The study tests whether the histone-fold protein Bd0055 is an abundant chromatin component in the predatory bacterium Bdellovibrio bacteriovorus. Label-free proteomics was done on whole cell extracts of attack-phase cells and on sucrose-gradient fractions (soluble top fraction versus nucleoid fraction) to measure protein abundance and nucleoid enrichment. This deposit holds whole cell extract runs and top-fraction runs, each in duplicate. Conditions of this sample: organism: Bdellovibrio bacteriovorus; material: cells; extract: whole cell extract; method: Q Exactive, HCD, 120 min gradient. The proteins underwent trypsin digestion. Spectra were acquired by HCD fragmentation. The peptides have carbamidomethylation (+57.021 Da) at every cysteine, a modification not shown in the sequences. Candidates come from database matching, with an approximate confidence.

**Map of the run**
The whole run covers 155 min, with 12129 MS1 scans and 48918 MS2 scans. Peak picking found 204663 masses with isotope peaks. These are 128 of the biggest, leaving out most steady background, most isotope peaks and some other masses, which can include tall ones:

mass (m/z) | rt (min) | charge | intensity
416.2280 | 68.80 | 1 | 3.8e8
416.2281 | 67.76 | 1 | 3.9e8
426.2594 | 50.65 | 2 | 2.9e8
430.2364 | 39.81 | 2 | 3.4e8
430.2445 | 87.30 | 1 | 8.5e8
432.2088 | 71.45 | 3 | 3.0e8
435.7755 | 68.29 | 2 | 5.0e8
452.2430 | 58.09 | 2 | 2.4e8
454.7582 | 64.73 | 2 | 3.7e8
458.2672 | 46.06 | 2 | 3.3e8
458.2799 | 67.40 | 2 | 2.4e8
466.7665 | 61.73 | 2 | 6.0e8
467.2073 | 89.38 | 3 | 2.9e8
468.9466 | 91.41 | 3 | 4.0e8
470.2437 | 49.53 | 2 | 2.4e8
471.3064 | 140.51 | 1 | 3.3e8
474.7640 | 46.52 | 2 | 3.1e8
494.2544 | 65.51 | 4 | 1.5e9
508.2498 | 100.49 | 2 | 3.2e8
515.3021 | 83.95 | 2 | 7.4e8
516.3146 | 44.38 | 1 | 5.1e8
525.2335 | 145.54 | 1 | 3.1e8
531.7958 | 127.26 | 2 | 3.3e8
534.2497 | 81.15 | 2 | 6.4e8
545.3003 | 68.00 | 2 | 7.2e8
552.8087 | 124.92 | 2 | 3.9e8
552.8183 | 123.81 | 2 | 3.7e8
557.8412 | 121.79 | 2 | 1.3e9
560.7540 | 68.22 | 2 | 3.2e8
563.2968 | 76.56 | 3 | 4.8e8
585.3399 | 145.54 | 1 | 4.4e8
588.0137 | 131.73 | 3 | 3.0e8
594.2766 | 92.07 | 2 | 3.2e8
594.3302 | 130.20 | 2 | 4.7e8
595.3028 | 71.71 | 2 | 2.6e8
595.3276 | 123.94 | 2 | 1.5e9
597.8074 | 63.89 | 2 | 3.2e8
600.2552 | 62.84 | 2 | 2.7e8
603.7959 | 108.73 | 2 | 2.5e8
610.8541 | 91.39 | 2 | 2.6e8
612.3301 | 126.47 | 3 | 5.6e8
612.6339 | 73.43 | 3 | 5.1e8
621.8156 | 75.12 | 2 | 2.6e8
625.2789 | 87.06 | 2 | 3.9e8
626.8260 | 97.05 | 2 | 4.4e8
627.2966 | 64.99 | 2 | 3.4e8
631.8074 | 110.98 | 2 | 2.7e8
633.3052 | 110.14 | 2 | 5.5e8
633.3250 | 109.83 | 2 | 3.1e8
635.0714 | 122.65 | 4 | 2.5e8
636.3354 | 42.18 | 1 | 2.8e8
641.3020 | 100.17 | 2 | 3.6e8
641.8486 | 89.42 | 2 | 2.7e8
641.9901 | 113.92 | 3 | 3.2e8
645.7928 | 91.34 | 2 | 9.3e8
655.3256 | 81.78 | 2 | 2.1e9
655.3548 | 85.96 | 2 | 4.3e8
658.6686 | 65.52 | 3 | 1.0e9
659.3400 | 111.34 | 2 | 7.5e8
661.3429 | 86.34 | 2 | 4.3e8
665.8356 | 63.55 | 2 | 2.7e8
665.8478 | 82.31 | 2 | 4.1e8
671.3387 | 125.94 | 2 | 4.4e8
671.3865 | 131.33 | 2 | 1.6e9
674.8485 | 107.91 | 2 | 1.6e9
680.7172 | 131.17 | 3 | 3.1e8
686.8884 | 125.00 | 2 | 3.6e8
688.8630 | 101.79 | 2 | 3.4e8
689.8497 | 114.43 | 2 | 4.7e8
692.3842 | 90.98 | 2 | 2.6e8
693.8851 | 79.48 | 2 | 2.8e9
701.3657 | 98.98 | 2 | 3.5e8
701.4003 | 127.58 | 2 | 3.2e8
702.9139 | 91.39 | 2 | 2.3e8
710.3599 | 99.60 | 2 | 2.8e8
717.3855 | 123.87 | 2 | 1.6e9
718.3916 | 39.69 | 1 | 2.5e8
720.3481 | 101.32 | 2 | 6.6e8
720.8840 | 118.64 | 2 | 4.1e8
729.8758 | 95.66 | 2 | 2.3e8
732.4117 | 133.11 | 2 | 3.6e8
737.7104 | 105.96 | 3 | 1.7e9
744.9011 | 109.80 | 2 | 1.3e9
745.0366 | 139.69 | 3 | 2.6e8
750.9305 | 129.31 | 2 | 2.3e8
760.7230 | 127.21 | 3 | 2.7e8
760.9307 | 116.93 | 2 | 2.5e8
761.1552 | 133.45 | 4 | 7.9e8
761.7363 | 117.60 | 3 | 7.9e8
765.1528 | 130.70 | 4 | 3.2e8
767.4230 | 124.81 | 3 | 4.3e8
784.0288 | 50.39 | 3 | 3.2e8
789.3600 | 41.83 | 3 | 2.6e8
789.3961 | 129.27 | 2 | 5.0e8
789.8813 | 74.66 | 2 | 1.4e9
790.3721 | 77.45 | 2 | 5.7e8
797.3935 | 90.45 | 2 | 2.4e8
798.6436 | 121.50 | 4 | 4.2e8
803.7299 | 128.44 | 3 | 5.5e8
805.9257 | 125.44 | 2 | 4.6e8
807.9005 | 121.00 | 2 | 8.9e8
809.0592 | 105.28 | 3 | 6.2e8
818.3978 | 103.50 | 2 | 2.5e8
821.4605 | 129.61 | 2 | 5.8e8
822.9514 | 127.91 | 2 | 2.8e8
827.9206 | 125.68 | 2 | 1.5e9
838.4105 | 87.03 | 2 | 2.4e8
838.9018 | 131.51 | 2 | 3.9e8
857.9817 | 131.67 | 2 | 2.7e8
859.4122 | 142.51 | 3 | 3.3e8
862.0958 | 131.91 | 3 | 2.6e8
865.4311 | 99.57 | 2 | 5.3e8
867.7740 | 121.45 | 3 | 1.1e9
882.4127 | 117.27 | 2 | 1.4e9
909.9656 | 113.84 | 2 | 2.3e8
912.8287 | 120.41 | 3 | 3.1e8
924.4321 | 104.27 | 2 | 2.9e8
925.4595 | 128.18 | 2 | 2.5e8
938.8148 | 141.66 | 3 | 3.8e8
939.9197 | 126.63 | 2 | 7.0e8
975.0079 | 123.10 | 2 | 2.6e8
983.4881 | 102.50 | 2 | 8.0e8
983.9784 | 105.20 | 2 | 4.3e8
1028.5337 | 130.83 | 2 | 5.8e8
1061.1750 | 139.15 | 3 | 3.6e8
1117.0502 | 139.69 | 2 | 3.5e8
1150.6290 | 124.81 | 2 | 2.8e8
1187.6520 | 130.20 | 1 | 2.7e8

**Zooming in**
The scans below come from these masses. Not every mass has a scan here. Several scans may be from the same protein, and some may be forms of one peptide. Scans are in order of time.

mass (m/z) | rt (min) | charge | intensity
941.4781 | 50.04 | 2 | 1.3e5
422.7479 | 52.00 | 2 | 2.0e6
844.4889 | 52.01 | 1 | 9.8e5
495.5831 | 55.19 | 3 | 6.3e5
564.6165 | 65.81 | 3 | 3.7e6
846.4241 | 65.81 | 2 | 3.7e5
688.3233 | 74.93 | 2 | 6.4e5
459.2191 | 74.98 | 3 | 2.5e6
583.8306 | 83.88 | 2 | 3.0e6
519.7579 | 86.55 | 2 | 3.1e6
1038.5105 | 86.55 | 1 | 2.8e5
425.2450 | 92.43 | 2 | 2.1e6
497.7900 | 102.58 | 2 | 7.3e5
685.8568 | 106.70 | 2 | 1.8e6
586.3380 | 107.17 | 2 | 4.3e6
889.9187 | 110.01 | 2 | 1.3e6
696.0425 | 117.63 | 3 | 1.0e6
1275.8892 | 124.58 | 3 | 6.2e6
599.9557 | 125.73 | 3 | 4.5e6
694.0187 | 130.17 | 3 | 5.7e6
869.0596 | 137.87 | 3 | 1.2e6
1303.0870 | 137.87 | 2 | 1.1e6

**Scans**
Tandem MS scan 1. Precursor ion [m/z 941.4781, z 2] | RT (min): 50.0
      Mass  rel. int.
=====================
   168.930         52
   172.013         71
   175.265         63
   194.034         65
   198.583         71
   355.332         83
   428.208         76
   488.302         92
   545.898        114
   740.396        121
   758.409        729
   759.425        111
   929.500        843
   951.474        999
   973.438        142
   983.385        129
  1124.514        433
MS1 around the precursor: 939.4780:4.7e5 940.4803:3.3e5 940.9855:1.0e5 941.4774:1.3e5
Plausible peptides: no reliable match

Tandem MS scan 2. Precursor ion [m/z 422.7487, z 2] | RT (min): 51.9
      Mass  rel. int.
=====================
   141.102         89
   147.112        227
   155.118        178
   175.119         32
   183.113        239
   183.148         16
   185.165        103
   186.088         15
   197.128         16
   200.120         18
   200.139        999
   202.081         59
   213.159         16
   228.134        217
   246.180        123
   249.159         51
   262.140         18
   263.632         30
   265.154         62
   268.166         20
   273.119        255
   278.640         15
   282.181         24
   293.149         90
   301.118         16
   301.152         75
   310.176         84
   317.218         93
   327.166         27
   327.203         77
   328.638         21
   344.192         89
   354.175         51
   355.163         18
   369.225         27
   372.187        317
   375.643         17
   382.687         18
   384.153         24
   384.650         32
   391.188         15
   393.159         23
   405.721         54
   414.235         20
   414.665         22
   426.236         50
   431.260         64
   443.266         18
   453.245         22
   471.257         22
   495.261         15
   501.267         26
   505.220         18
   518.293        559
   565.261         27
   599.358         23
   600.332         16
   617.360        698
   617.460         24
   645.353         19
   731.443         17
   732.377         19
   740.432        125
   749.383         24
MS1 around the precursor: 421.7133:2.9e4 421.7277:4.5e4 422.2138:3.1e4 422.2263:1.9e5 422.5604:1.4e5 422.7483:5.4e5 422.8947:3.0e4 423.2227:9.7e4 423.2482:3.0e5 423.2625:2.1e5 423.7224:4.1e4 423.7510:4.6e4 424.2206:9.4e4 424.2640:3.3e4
Plausible peptides:
1. NLVSNAVK [99%]
Source protein: histidine kinase (phoR, Q6MP47)
Peak labels: 147.112 -> y1, 246.180 -> y2, 317.218 -> y3, 431.260 -> y4, 518.293 -> y5, 617.360 -> y6, 228.134 -> b2, 327.203 -> b3, 414.235 -> b4, 501.267 -> y5-17, 600.332 -> y6-17, 310.176 -> b3-17, 200.139 -> a2, 185.165 -> internal LV-28, 186.088 -> internal NA, 202.081 -> internal SN, 213.159 -> internal LV, 273.119 -> internal SNA, 301.152 -> internal VSN, 372.187 -> internal VSNA

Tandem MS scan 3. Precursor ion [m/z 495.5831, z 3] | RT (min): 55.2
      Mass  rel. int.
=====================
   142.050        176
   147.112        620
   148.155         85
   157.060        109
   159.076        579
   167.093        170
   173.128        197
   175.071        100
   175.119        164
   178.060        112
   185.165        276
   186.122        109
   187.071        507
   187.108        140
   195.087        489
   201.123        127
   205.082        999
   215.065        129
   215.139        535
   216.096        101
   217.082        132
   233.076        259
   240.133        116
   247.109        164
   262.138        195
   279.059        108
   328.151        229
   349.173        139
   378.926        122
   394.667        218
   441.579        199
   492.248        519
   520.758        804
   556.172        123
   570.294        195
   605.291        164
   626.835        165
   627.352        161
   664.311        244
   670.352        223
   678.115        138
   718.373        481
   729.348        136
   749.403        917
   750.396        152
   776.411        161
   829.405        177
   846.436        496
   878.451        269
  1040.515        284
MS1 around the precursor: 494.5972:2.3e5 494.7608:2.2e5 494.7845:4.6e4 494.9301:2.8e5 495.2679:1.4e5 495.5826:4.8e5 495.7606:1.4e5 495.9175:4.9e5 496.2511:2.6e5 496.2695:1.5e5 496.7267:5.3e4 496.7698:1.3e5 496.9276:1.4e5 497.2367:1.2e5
Plausible peptides: no peptide assigned

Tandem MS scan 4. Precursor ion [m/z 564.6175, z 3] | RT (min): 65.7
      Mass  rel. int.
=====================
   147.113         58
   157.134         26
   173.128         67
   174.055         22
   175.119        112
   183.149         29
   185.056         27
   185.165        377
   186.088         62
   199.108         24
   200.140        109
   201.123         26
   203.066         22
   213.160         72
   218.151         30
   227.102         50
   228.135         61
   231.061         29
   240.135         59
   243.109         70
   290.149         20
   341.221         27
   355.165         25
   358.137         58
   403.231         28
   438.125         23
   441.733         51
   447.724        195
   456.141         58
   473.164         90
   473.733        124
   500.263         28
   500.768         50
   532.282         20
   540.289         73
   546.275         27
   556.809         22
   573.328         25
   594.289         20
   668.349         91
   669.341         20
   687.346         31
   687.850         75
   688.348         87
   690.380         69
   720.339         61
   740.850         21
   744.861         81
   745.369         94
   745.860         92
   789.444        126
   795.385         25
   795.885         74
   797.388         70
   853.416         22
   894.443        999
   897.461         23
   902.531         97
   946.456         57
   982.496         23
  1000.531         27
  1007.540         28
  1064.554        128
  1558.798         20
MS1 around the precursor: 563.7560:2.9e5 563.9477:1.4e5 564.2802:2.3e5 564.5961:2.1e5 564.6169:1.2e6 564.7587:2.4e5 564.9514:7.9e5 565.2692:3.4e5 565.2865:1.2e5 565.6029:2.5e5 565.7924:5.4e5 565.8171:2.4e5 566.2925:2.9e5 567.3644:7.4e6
Plausible peptides:
1. VIDDGQGIPEQHLDR [99%]
Source protein: histidine kinase (phoR, Q6MP47)
Peak labels: 175.119 -> y1, 290.149 -> y2, 403.231 -> y3, 540.289 -> y4, 668.349 -> y5, 797.388 -> y6, 894.443 -> y7, 447.724 -> y7(2+), 1007.540 -> y8, 1064.554 -> y9, 213.160 -> b2, 185.165 -> a2, 186.088 -> internal GQ, 199.108 -> internal PE-28, 203.066 -> internal DD-28, 227.102 -> internal PE, 231.061 -> internal DD, 243.109 -> internal GQG, 358.137 -> internal DGQG

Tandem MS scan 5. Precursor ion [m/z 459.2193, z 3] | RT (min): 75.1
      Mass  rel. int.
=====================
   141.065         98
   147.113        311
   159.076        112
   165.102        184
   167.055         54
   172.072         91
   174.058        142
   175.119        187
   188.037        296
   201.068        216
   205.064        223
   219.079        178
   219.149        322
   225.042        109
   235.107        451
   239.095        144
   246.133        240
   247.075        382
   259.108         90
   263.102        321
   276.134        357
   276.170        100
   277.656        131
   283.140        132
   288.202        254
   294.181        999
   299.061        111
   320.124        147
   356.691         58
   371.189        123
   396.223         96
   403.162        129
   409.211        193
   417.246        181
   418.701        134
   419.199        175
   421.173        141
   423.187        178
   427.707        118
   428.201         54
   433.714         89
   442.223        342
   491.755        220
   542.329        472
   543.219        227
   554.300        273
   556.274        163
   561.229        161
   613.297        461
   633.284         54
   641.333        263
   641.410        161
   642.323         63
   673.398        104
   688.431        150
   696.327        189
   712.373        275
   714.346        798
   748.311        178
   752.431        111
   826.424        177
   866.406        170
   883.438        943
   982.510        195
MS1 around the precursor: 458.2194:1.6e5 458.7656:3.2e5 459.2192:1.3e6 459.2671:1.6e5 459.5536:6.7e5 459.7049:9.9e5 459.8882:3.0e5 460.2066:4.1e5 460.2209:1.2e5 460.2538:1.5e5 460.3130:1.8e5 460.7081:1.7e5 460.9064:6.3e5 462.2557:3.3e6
Plausible peptides:
1. MDFVGNASHELR [99%]
Source protein: histidine kinase (phoR, Q6MP47)
Peak labels: 175.119 -> y1, 288.202 -> y2, 417.246 -> y3, 554.300 -> y4, 277.656 -> y4(2+), 641.333 -> y5, 712.373 -> y6, 356.691 -> y6(2+), 826.424 -> y7, 883.438 -> y8, 442.223 -> y8(2+), 982.510 -> y9, 491.755 -> y9(2+), 247.075 -> b2, 866.406 -> y8-17, 433.714 -> y8-17(2+), 219.079 -> a2
Likely co-fragmented peptide: GM(+15.99)TGFDFK, charge 2, m/z 459.70; its peaks: 147.113 -> y1, 205.064 -> b2, 294.181 -> y2, 409.211 -> y3, 556.274 -> y4, 613.297 -> y5, 714.346 -> y6

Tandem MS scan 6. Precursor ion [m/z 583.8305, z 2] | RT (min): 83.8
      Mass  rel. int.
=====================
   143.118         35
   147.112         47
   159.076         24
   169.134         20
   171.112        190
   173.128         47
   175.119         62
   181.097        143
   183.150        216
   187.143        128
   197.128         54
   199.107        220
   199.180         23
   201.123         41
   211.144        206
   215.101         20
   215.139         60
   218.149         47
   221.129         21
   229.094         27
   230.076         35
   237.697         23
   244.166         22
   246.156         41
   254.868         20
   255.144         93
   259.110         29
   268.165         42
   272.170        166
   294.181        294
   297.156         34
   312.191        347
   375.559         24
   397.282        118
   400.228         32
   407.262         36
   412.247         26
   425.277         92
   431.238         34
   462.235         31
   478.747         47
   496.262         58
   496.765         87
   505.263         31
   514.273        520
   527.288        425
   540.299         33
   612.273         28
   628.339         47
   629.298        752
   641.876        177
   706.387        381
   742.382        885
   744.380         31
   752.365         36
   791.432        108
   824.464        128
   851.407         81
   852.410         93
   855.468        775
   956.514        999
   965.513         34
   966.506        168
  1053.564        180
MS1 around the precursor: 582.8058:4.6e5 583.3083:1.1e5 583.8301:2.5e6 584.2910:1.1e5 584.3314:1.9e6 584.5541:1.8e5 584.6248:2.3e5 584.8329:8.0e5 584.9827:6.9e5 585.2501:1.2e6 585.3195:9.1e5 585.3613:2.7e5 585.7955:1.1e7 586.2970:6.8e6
Plausible peptides:
1. LPTLIDNQPR [99%]
Source protein: histidine kinase (phoR, Q6MP47)
Peak labels: 175.119 -> y1, 272.170 -> y2, 400.228 -> y3, 514.273 -> y4, 629.298 -> y5, 742.382 -> y6, 855.468 -> y7, 956.514 -> y8, 1053.564 -> y9, 527.288 -> y9(2+), 211.144 -> b2, 312.191 -> b3, 425.277 -> b4, 255.144 -> y2-17, 496.262 -> y4-18, 612.273 -> y5-17, 294.181 -> b3-18, 407.262 -> b4-18, 183.150 -> a2, 397.282 -> a4, 171.112 -> internal PT-28, 181.097 -> internal PT-18, 187.143 -> internal TL-28, 197.128 -> internal TL-18, 199.107 -> internal PT, 215.139 -> internal TL, 230.076 -> internal DN, 540.299 -> internal PTLID

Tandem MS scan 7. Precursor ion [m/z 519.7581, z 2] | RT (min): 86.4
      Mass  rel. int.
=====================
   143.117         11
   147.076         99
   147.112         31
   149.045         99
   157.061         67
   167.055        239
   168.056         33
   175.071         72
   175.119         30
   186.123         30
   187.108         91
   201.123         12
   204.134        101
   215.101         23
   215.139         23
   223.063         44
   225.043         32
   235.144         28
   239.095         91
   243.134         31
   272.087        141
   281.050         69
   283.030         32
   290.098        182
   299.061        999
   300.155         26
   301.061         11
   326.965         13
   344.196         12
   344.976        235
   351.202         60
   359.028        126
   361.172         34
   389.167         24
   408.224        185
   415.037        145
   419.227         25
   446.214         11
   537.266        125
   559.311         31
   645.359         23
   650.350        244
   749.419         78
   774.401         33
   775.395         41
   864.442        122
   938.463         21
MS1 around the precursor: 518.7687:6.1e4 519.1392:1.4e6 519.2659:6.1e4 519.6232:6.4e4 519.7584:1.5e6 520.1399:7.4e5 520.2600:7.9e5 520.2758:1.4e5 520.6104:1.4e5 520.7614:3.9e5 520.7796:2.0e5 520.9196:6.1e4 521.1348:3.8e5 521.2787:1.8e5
Plausible peptides:
1. SSDVLEGFGK [99%]
Source protein: histidine kinase (phoR, Q6MP47)
Peak labels: 147.112 -> y1, 204.134 -> y2, 351.202 -> y3, 408.224 -> y4, 537.266 -> y5, 650.350 -> y6, 749.419 -> y7, 864.442 -> y8, 175.071 -> b2, 290.098 -> b3, 389.167 -> b4, 186.123 -> y2-18, 187.108 -> y2-17, 157.061 -> b2-18, 272.087 -> b3-18, 147.076 -> a2, 361.172 -> a4, 300.155 -> internal LEG

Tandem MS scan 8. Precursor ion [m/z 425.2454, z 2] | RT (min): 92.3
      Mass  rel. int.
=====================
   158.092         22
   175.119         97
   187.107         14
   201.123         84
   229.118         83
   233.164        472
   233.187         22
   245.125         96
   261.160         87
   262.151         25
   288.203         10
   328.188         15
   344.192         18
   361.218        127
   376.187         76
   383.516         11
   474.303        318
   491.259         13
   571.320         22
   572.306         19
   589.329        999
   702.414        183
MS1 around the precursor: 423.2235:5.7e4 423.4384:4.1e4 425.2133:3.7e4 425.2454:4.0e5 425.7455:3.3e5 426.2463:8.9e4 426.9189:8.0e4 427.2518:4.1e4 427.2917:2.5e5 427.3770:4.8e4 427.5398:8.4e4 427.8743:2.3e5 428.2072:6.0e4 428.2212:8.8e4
Plausible peptides:
1. FLDIVSR [99%]
Source protein: histidine kinase (phoR, Q6MP47)
Peak labels: 175.119 -> y1, 262.151 -> y2, 361.218 -> y3, 474.303 -> y4, 589.329 -> y5, 702.414 -> y6, 261.160 -> b2, 376.187 -> b3, 158.092 -> y1-17, 245.125 -> y2-17, 344.192 -> y3-17, 571.320 -> y5-18, 572.306 -> y5-17, 233.164 -> a2, 187.107 -> internal VS, 201.123 -> internal LD-28, 229.118 -> internal LD, 328.188 -> internal DIV

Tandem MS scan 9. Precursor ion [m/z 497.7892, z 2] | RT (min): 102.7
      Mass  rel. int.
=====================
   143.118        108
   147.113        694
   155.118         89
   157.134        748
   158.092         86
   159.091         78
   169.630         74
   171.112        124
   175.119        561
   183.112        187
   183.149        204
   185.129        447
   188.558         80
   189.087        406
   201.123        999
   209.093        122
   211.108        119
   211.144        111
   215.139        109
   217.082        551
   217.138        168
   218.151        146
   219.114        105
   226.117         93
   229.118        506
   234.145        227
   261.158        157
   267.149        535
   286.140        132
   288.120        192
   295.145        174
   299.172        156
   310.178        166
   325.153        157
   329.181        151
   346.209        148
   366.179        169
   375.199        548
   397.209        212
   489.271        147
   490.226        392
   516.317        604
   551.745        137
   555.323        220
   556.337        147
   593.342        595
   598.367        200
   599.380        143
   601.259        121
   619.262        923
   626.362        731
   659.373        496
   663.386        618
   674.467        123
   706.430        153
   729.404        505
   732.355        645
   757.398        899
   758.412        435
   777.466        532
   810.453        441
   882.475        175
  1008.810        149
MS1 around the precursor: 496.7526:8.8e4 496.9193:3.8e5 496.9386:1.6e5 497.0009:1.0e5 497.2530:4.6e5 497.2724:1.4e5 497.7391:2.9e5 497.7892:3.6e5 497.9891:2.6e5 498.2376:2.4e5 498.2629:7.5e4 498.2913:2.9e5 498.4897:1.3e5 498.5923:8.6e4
Plausible peptides:
1. LAFFAVQAK [99%]
Source protein: Uncharacterized protein (Bd3641, Q6MHB0)
Peak labels: 147.113 -> y1, 218.151 -> y2, 346.209 -> y3, 516.317 -> y5, 663.386 -> y6, 810.453 -> y7, 185.129 -> b2, 201.123 -> y2-17, 329.181 -> y3-17, 157.134 -> a2, 489.271 -> precursor-17(2+), 299.172 -> internal AVQ, 366.179 -> internal AFF
Likely co-fragmented peptide: DRIGLAMIEDAER, charge 3, m/z 496.92; its peaks: 175.119 -> y1, 375.199 -> y3, 490.226 -> y4, 555.323 -> b5, 626.362 -> b6, 732.355 -> y6

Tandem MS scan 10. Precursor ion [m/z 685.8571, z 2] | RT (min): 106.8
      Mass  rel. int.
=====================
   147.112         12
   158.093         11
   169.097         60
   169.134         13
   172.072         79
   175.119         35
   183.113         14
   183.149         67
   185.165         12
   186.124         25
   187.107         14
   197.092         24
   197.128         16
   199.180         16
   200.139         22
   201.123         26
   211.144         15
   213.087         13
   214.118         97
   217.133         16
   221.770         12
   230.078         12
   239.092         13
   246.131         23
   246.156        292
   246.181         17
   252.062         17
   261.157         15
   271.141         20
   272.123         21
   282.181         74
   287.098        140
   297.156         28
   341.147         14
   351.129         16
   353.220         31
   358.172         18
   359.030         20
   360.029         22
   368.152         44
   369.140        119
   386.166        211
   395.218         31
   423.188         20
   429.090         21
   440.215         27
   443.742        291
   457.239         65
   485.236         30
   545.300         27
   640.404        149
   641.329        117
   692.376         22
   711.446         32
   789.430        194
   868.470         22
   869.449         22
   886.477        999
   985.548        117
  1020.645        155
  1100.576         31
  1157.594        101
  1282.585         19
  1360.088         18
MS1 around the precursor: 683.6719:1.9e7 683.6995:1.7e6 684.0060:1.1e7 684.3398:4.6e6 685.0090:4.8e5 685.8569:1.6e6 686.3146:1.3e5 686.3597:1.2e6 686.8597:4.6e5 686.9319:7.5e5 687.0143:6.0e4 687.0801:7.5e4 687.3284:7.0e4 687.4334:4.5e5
Plausible peptides:
1. VNGDVPPFLADAR [99%]
Source protein: histidine kinase (phoR, Q6MP47)
Peak labels: 175.119 -> y1, 246.156 -> y2, 545.300 -> y5, 692.376 -> y6, 789.430 -> y7, 395.218 -> y7(2+), 886.477 -> y8, 443.742 -> y8(2+), 985.548 -> y9, 1100.576 -> y10, 1157.594 -> y11, 214.118 -> b2, 271.141 -> b3, 386.166 -> b4, 485.236 -> b5, 158.093 -> y1-17, 868.470 -> y8-18, 869.449 -> y8-17, 197.092 -> b2-17, 368.152 -> b4-18, 369.140 -> b4-17, 186.124 -> a2, 358.172 -> a4, 457.239 -> a5, 169.134 -> internal VP-28, 172.072 -> internal NG, 197.128 -> internal VP, 261.157 -> internal FL, 272.123 -> internal GDV, 287.098 -> internal NGD, 641.329 -> internal PPFLAD

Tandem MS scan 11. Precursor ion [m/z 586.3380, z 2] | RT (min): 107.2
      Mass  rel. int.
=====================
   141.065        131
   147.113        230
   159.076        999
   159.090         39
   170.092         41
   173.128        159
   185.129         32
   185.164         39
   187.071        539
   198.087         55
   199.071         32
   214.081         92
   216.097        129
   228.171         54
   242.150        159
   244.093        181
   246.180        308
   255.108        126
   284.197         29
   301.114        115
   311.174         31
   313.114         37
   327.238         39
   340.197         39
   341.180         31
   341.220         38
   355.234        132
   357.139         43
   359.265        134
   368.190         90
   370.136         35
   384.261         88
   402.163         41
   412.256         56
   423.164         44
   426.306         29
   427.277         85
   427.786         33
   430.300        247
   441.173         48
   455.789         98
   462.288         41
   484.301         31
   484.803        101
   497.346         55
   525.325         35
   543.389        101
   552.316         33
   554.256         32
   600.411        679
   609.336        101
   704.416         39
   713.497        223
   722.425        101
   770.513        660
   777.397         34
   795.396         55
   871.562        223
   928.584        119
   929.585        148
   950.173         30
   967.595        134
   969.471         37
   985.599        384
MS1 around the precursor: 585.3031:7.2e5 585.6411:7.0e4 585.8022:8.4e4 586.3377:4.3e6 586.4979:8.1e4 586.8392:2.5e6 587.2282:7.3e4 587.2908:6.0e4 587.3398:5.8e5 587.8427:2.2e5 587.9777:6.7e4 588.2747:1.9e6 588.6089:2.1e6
Plausible peptides:
1. DAGGTGLGLAIVK [99%]
Source protein: histidine kinase (phoR, Q6MP47)
Peak labels: 147.113 -> y1, 246.180 -> y2, 359.265 -> y3, 430.300 -> y4, 543.389 -> y5, 600.411 -> y6, 713.497 -> y7, 770.513 -> y8, 871.562 -> y9, 928.584 -> y10, 985.599 -> y11, 187.071 -> b2, 244.093 -> b3, 301.114 -> b4, 402.163 -> b5, 228.171 -> y2-18, 427.277 -> y9-18(2+), 455.789 -> y10-18(2+), 967.595 -> y11-18, 484.301 -> y11-18(2+), 441.173 -> b6-18, 554.256 -> b7-18, 795.396 -> b10-18, 159.076 -> a2, 216.097 -> a3, 185.129 -> internal LA, 242.150 -> internal GLA, 284.197 -> internal LGL, 341.220 -> internal GLGL, 355.234 -> internal LGLA

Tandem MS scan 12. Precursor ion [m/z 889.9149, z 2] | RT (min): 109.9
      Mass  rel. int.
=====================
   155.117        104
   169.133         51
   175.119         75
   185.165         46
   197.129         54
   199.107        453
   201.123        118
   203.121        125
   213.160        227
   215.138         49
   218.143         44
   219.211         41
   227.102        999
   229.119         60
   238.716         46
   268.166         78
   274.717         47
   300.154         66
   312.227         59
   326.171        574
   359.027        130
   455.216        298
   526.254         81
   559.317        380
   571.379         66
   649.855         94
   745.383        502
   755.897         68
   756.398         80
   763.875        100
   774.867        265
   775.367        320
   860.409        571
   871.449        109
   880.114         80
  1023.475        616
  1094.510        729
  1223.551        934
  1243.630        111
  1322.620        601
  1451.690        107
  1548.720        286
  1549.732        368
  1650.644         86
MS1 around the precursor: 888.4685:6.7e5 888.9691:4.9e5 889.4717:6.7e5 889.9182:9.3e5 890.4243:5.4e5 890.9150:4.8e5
Plausible peptides:
1. VMPEVEAYDADLEAAR [99%]
Source protein: Uncharacterized protein (Bd3641, Q6MHB0)
Peak labels: 175.119 -> y1, 559.317 -> y5, 745.383 -> y7, 860.409 -> y8, 1023.475 -> y9, 1094.510 -> y10, 1223.551 -> y11, 1322.620 -> y12, 1548.720 -> y14, 774.867 -> y14(2+), 203.121 -> a2, 199.107 -> internal PE-28, 201.123 -> internal EV-28, 227.102 -> internal PE, 229.119 -> internal EV, 300.154 -> internal VEA, 326.171 -> internal PEV, 455.216 -> internal PEVE, 775.367 -> y14(2+)+i, 1549.732 -> y14+i

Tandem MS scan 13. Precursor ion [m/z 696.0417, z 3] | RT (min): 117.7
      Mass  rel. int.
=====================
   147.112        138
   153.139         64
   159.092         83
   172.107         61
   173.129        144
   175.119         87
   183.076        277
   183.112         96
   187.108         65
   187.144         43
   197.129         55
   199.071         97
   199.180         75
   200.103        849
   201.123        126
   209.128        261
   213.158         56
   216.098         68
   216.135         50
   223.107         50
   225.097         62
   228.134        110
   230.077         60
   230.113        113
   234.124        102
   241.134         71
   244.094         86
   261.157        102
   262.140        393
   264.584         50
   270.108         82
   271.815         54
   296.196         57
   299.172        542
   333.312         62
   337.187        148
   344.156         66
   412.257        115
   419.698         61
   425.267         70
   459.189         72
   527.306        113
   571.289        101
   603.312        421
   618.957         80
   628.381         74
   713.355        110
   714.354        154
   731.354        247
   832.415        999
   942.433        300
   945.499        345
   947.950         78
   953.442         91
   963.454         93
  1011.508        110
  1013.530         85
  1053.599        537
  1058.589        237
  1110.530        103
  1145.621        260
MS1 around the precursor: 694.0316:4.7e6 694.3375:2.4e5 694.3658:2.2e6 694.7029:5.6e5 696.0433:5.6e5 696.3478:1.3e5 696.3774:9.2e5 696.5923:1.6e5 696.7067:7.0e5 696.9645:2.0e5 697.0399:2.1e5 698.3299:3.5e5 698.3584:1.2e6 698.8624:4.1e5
Plausible peptides: unassigned

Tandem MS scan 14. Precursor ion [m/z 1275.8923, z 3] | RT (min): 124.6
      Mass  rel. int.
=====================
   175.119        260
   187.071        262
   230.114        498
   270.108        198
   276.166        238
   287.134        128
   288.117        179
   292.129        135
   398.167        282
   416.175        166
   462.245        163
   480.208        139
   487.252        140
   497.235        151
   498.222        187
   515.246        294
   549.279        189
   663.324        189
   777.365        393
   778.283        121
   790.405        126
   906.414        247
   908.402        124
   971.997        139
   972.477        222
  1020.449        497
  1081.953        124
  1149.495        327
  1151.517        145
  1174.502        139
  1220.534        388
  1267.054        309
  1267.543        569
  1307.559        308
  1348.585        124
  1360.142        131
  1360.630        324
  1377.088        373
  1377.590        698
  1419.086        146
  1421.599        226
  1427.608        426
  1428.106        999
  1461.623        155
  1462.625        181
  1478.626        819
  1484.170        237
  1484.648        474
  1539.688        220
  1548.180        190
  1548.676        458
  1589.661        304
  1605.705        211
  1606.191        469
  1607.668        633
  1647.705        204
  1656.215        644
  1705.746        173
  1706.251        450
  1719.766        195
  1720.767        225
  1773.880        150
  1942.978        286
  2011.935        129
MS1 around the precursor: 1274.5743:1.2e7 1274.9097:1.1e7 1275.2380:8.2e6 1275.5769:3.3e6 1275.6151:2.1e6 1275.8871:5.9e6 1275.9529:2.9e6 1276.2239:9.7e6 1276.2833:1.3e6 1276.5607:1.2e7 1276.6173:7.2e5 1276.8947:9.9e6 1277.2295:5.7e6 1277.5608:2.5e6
Plausible peptides: none found

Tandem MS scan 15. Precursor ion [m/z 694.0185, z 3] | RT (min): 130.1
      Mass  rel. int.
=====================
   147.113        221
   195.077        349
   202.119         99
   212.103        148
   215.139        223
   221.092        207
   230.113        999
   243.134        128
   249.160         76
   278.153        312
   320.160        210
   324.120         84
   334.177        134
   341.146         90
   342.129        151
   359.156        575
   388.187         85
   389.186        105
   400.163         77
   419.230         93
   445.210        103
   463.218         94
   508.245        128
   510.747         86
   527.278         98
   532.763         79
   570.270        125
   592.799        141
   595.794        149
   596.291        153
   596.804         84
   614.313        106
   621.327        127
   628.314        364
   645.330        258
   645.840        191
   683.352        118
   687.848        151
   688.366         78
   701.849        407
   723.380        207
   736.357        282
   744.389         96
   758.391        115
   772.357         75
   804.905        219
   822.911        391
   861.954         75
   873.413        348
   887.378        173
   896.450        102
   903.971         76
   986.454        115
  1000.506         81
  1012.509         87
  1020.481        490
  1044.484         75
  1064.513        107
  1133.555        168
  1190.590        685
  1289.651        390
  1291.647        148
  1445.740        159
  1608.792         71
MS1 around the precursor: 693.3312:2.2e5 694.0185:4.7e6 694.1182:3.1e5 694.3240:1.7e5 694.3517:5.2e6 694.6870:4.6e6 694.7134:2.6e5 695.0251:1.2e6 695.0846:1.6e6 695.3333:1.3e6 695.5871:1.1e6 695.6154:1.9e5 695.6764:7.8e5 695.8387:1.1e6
Plausible peptides:
1. TQEIYGVVGIFHDITEMK [99%]
Source protein: histidine kinase (phoR, Q6MP47)
Peak labels: 147.113 -> y1, 278.153 -> y2, 508.245 -> y4, 621.327 -> y5, 736.357 -> y6, 873.413 -> y7, 1020.481 -> y8, 510.747 -> y8(2+), 1133.555 -> y9, 1190.590 -> y10, 595.794 -> y10(2+), 1289.651 -> y11, 645.330 -> y11(2+), 1445.740 -> y13, 723.380 -> y13(2+), 1608.792 -> y14, 804.905 -> y14(2+), 230.113 -> b2, 359.156 -> b3, 389.186 -> y3-18, 212.103 -> b2-18, 341.146 -> b3-18, 342.129 -> b3-17, 202.119 -> a2, 215.139 -> internal IT, 221.092 -> internal YG, 243.134 -> internal EI, 320.160 -> internal YGV, 334.177 -> internal IYG, 400.163 -> internal FHD, 419.230 -> internal YGVV, 463.218 -> internal EIYG, 596.291 -> y10(2+)+i

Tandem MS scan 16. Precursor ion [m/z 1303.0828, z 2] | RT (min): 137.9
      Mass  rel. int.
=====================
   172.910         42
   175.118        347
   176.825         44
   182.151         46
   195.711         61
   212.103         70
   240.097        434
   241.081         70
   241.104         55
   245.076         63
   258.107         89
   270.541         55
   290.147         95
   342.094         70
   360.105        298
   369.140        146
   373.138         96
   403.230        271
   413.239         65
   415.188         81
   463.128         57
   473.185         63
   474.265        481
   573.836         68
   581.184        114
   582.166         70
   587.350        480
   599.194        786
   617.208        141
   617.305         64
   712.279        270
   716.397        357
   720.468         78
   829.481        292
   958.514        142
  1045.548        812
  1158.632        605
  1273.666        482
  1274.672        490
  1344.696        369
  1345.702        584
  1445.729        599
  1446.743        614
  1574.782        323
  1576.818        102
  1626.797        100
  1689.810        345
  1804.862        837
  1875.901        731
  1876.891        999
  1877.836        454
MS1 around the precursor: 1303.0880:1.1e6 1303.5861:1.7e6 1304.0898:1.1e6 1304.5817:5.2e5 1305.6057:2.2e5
Plausible peptides:
1. EQEDDLADDETADISELELALDR [99%]
Source protein: histidine kinase (phoR, Q6MP47)
Peak labels: 175.118 -> y1, 290.147 -> y2, 403.230 -> y3, 474.265 -> y4, 587.350 -> y5, 716.397 -> y6, 829.481 -> y7, 958.514 -> y8, 1045.548 -> y9, 1158.632 -> y10, 1273.666 -> y11, 1344.696 -> y12, 1445.729 -> y13, 1574.782 -> y14, 1689.810 -> y15, 1804.862 -> y16, 1875.901 -> y17, 258.107 -> b2, 617.208 -> b5, 240.097 -> b2-18, 241.081 -> b2-17, 369.140 -> b3-18, 599.194 -> b5-18, 712.279 -> b6-18, 245.076 -> internal ED, 342.094 -> internal EDD-18, 360.105 -> internal EDD, 413.239 -> internal LALD, 473.185 -> internal EDDL, 1274.672 -> y11+i, 1345.702 -> y12+i, 1446.743 -> y13+i, 1876.891 -> y17+i

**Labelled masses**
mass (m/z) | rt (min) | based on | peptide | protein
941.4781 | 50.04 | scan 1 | not assigned | -
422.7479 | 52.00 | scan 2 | NLVSNAVK | phoR
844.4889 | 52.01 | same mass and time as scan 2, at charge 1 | NLVSNAVK | phoR
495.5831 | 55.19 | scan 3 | not assigned | -
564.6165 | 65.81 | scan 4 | VIDDGQGIPEQHLDR | phoR
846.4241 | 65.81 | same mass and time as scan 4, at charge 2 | VIDDGQGIPEQHLDR | phoR
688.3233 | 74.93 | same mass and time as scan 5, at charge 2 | MDFVGNASHELR | phoR
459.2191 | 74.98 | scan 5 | MDFVGNASHELR | phoR
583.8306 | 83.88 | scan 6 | LPTLIDNQPR | phoR
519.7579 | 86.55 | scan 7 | SSDVLEGFGK | phoR
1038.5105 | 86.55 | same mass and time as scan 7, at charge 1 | SSDVLEGFGK | phoR
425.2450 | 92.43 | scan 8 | FLDIVSR | phoR
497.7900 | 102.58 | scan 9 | LAFFAVQAK | Uncharacterized protein (Q6MHB0)
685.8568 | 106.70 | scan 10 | VNGDVPPFLADAR | phoR
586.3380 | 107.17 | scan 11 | DAGGTGLGLAIVK | phoR
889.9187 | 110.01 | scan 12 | VMPEVEAYDADLEAAR | Uncharacterized protein (Q6MHB0)
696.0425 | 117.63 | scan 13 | not assigned | -
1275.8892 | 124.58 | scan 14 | not assigned | -
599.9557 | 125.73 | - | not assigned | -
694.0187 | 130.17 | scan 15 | TQEIYGVVGIFHDITEMK | phoR
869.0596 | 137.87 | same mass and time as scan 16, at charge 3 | EQEDDLADDETADISELELALDR | phoR
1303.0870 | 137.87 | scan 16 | EQEDDLADDETADISELELALDR | phoR

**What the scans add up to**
- Scans 2, 4, 5, 6, 7, 8, 10, 11, 15 and 16: 10 peptides of histidine kinase (phoR, Q6MP47). These scans cover residues 93-115, 184-193, 207-216, 230-247, 254-265, 293-299, 355-367, 375-382, 406-420 and 435-447 of its 477 residues.
- Scans 9 and 12: 2 peptides of Uncharacterized protein (Bd3641, Q6MHB0). These scans cover residues 61-76 and 114-122 of its 159 residues.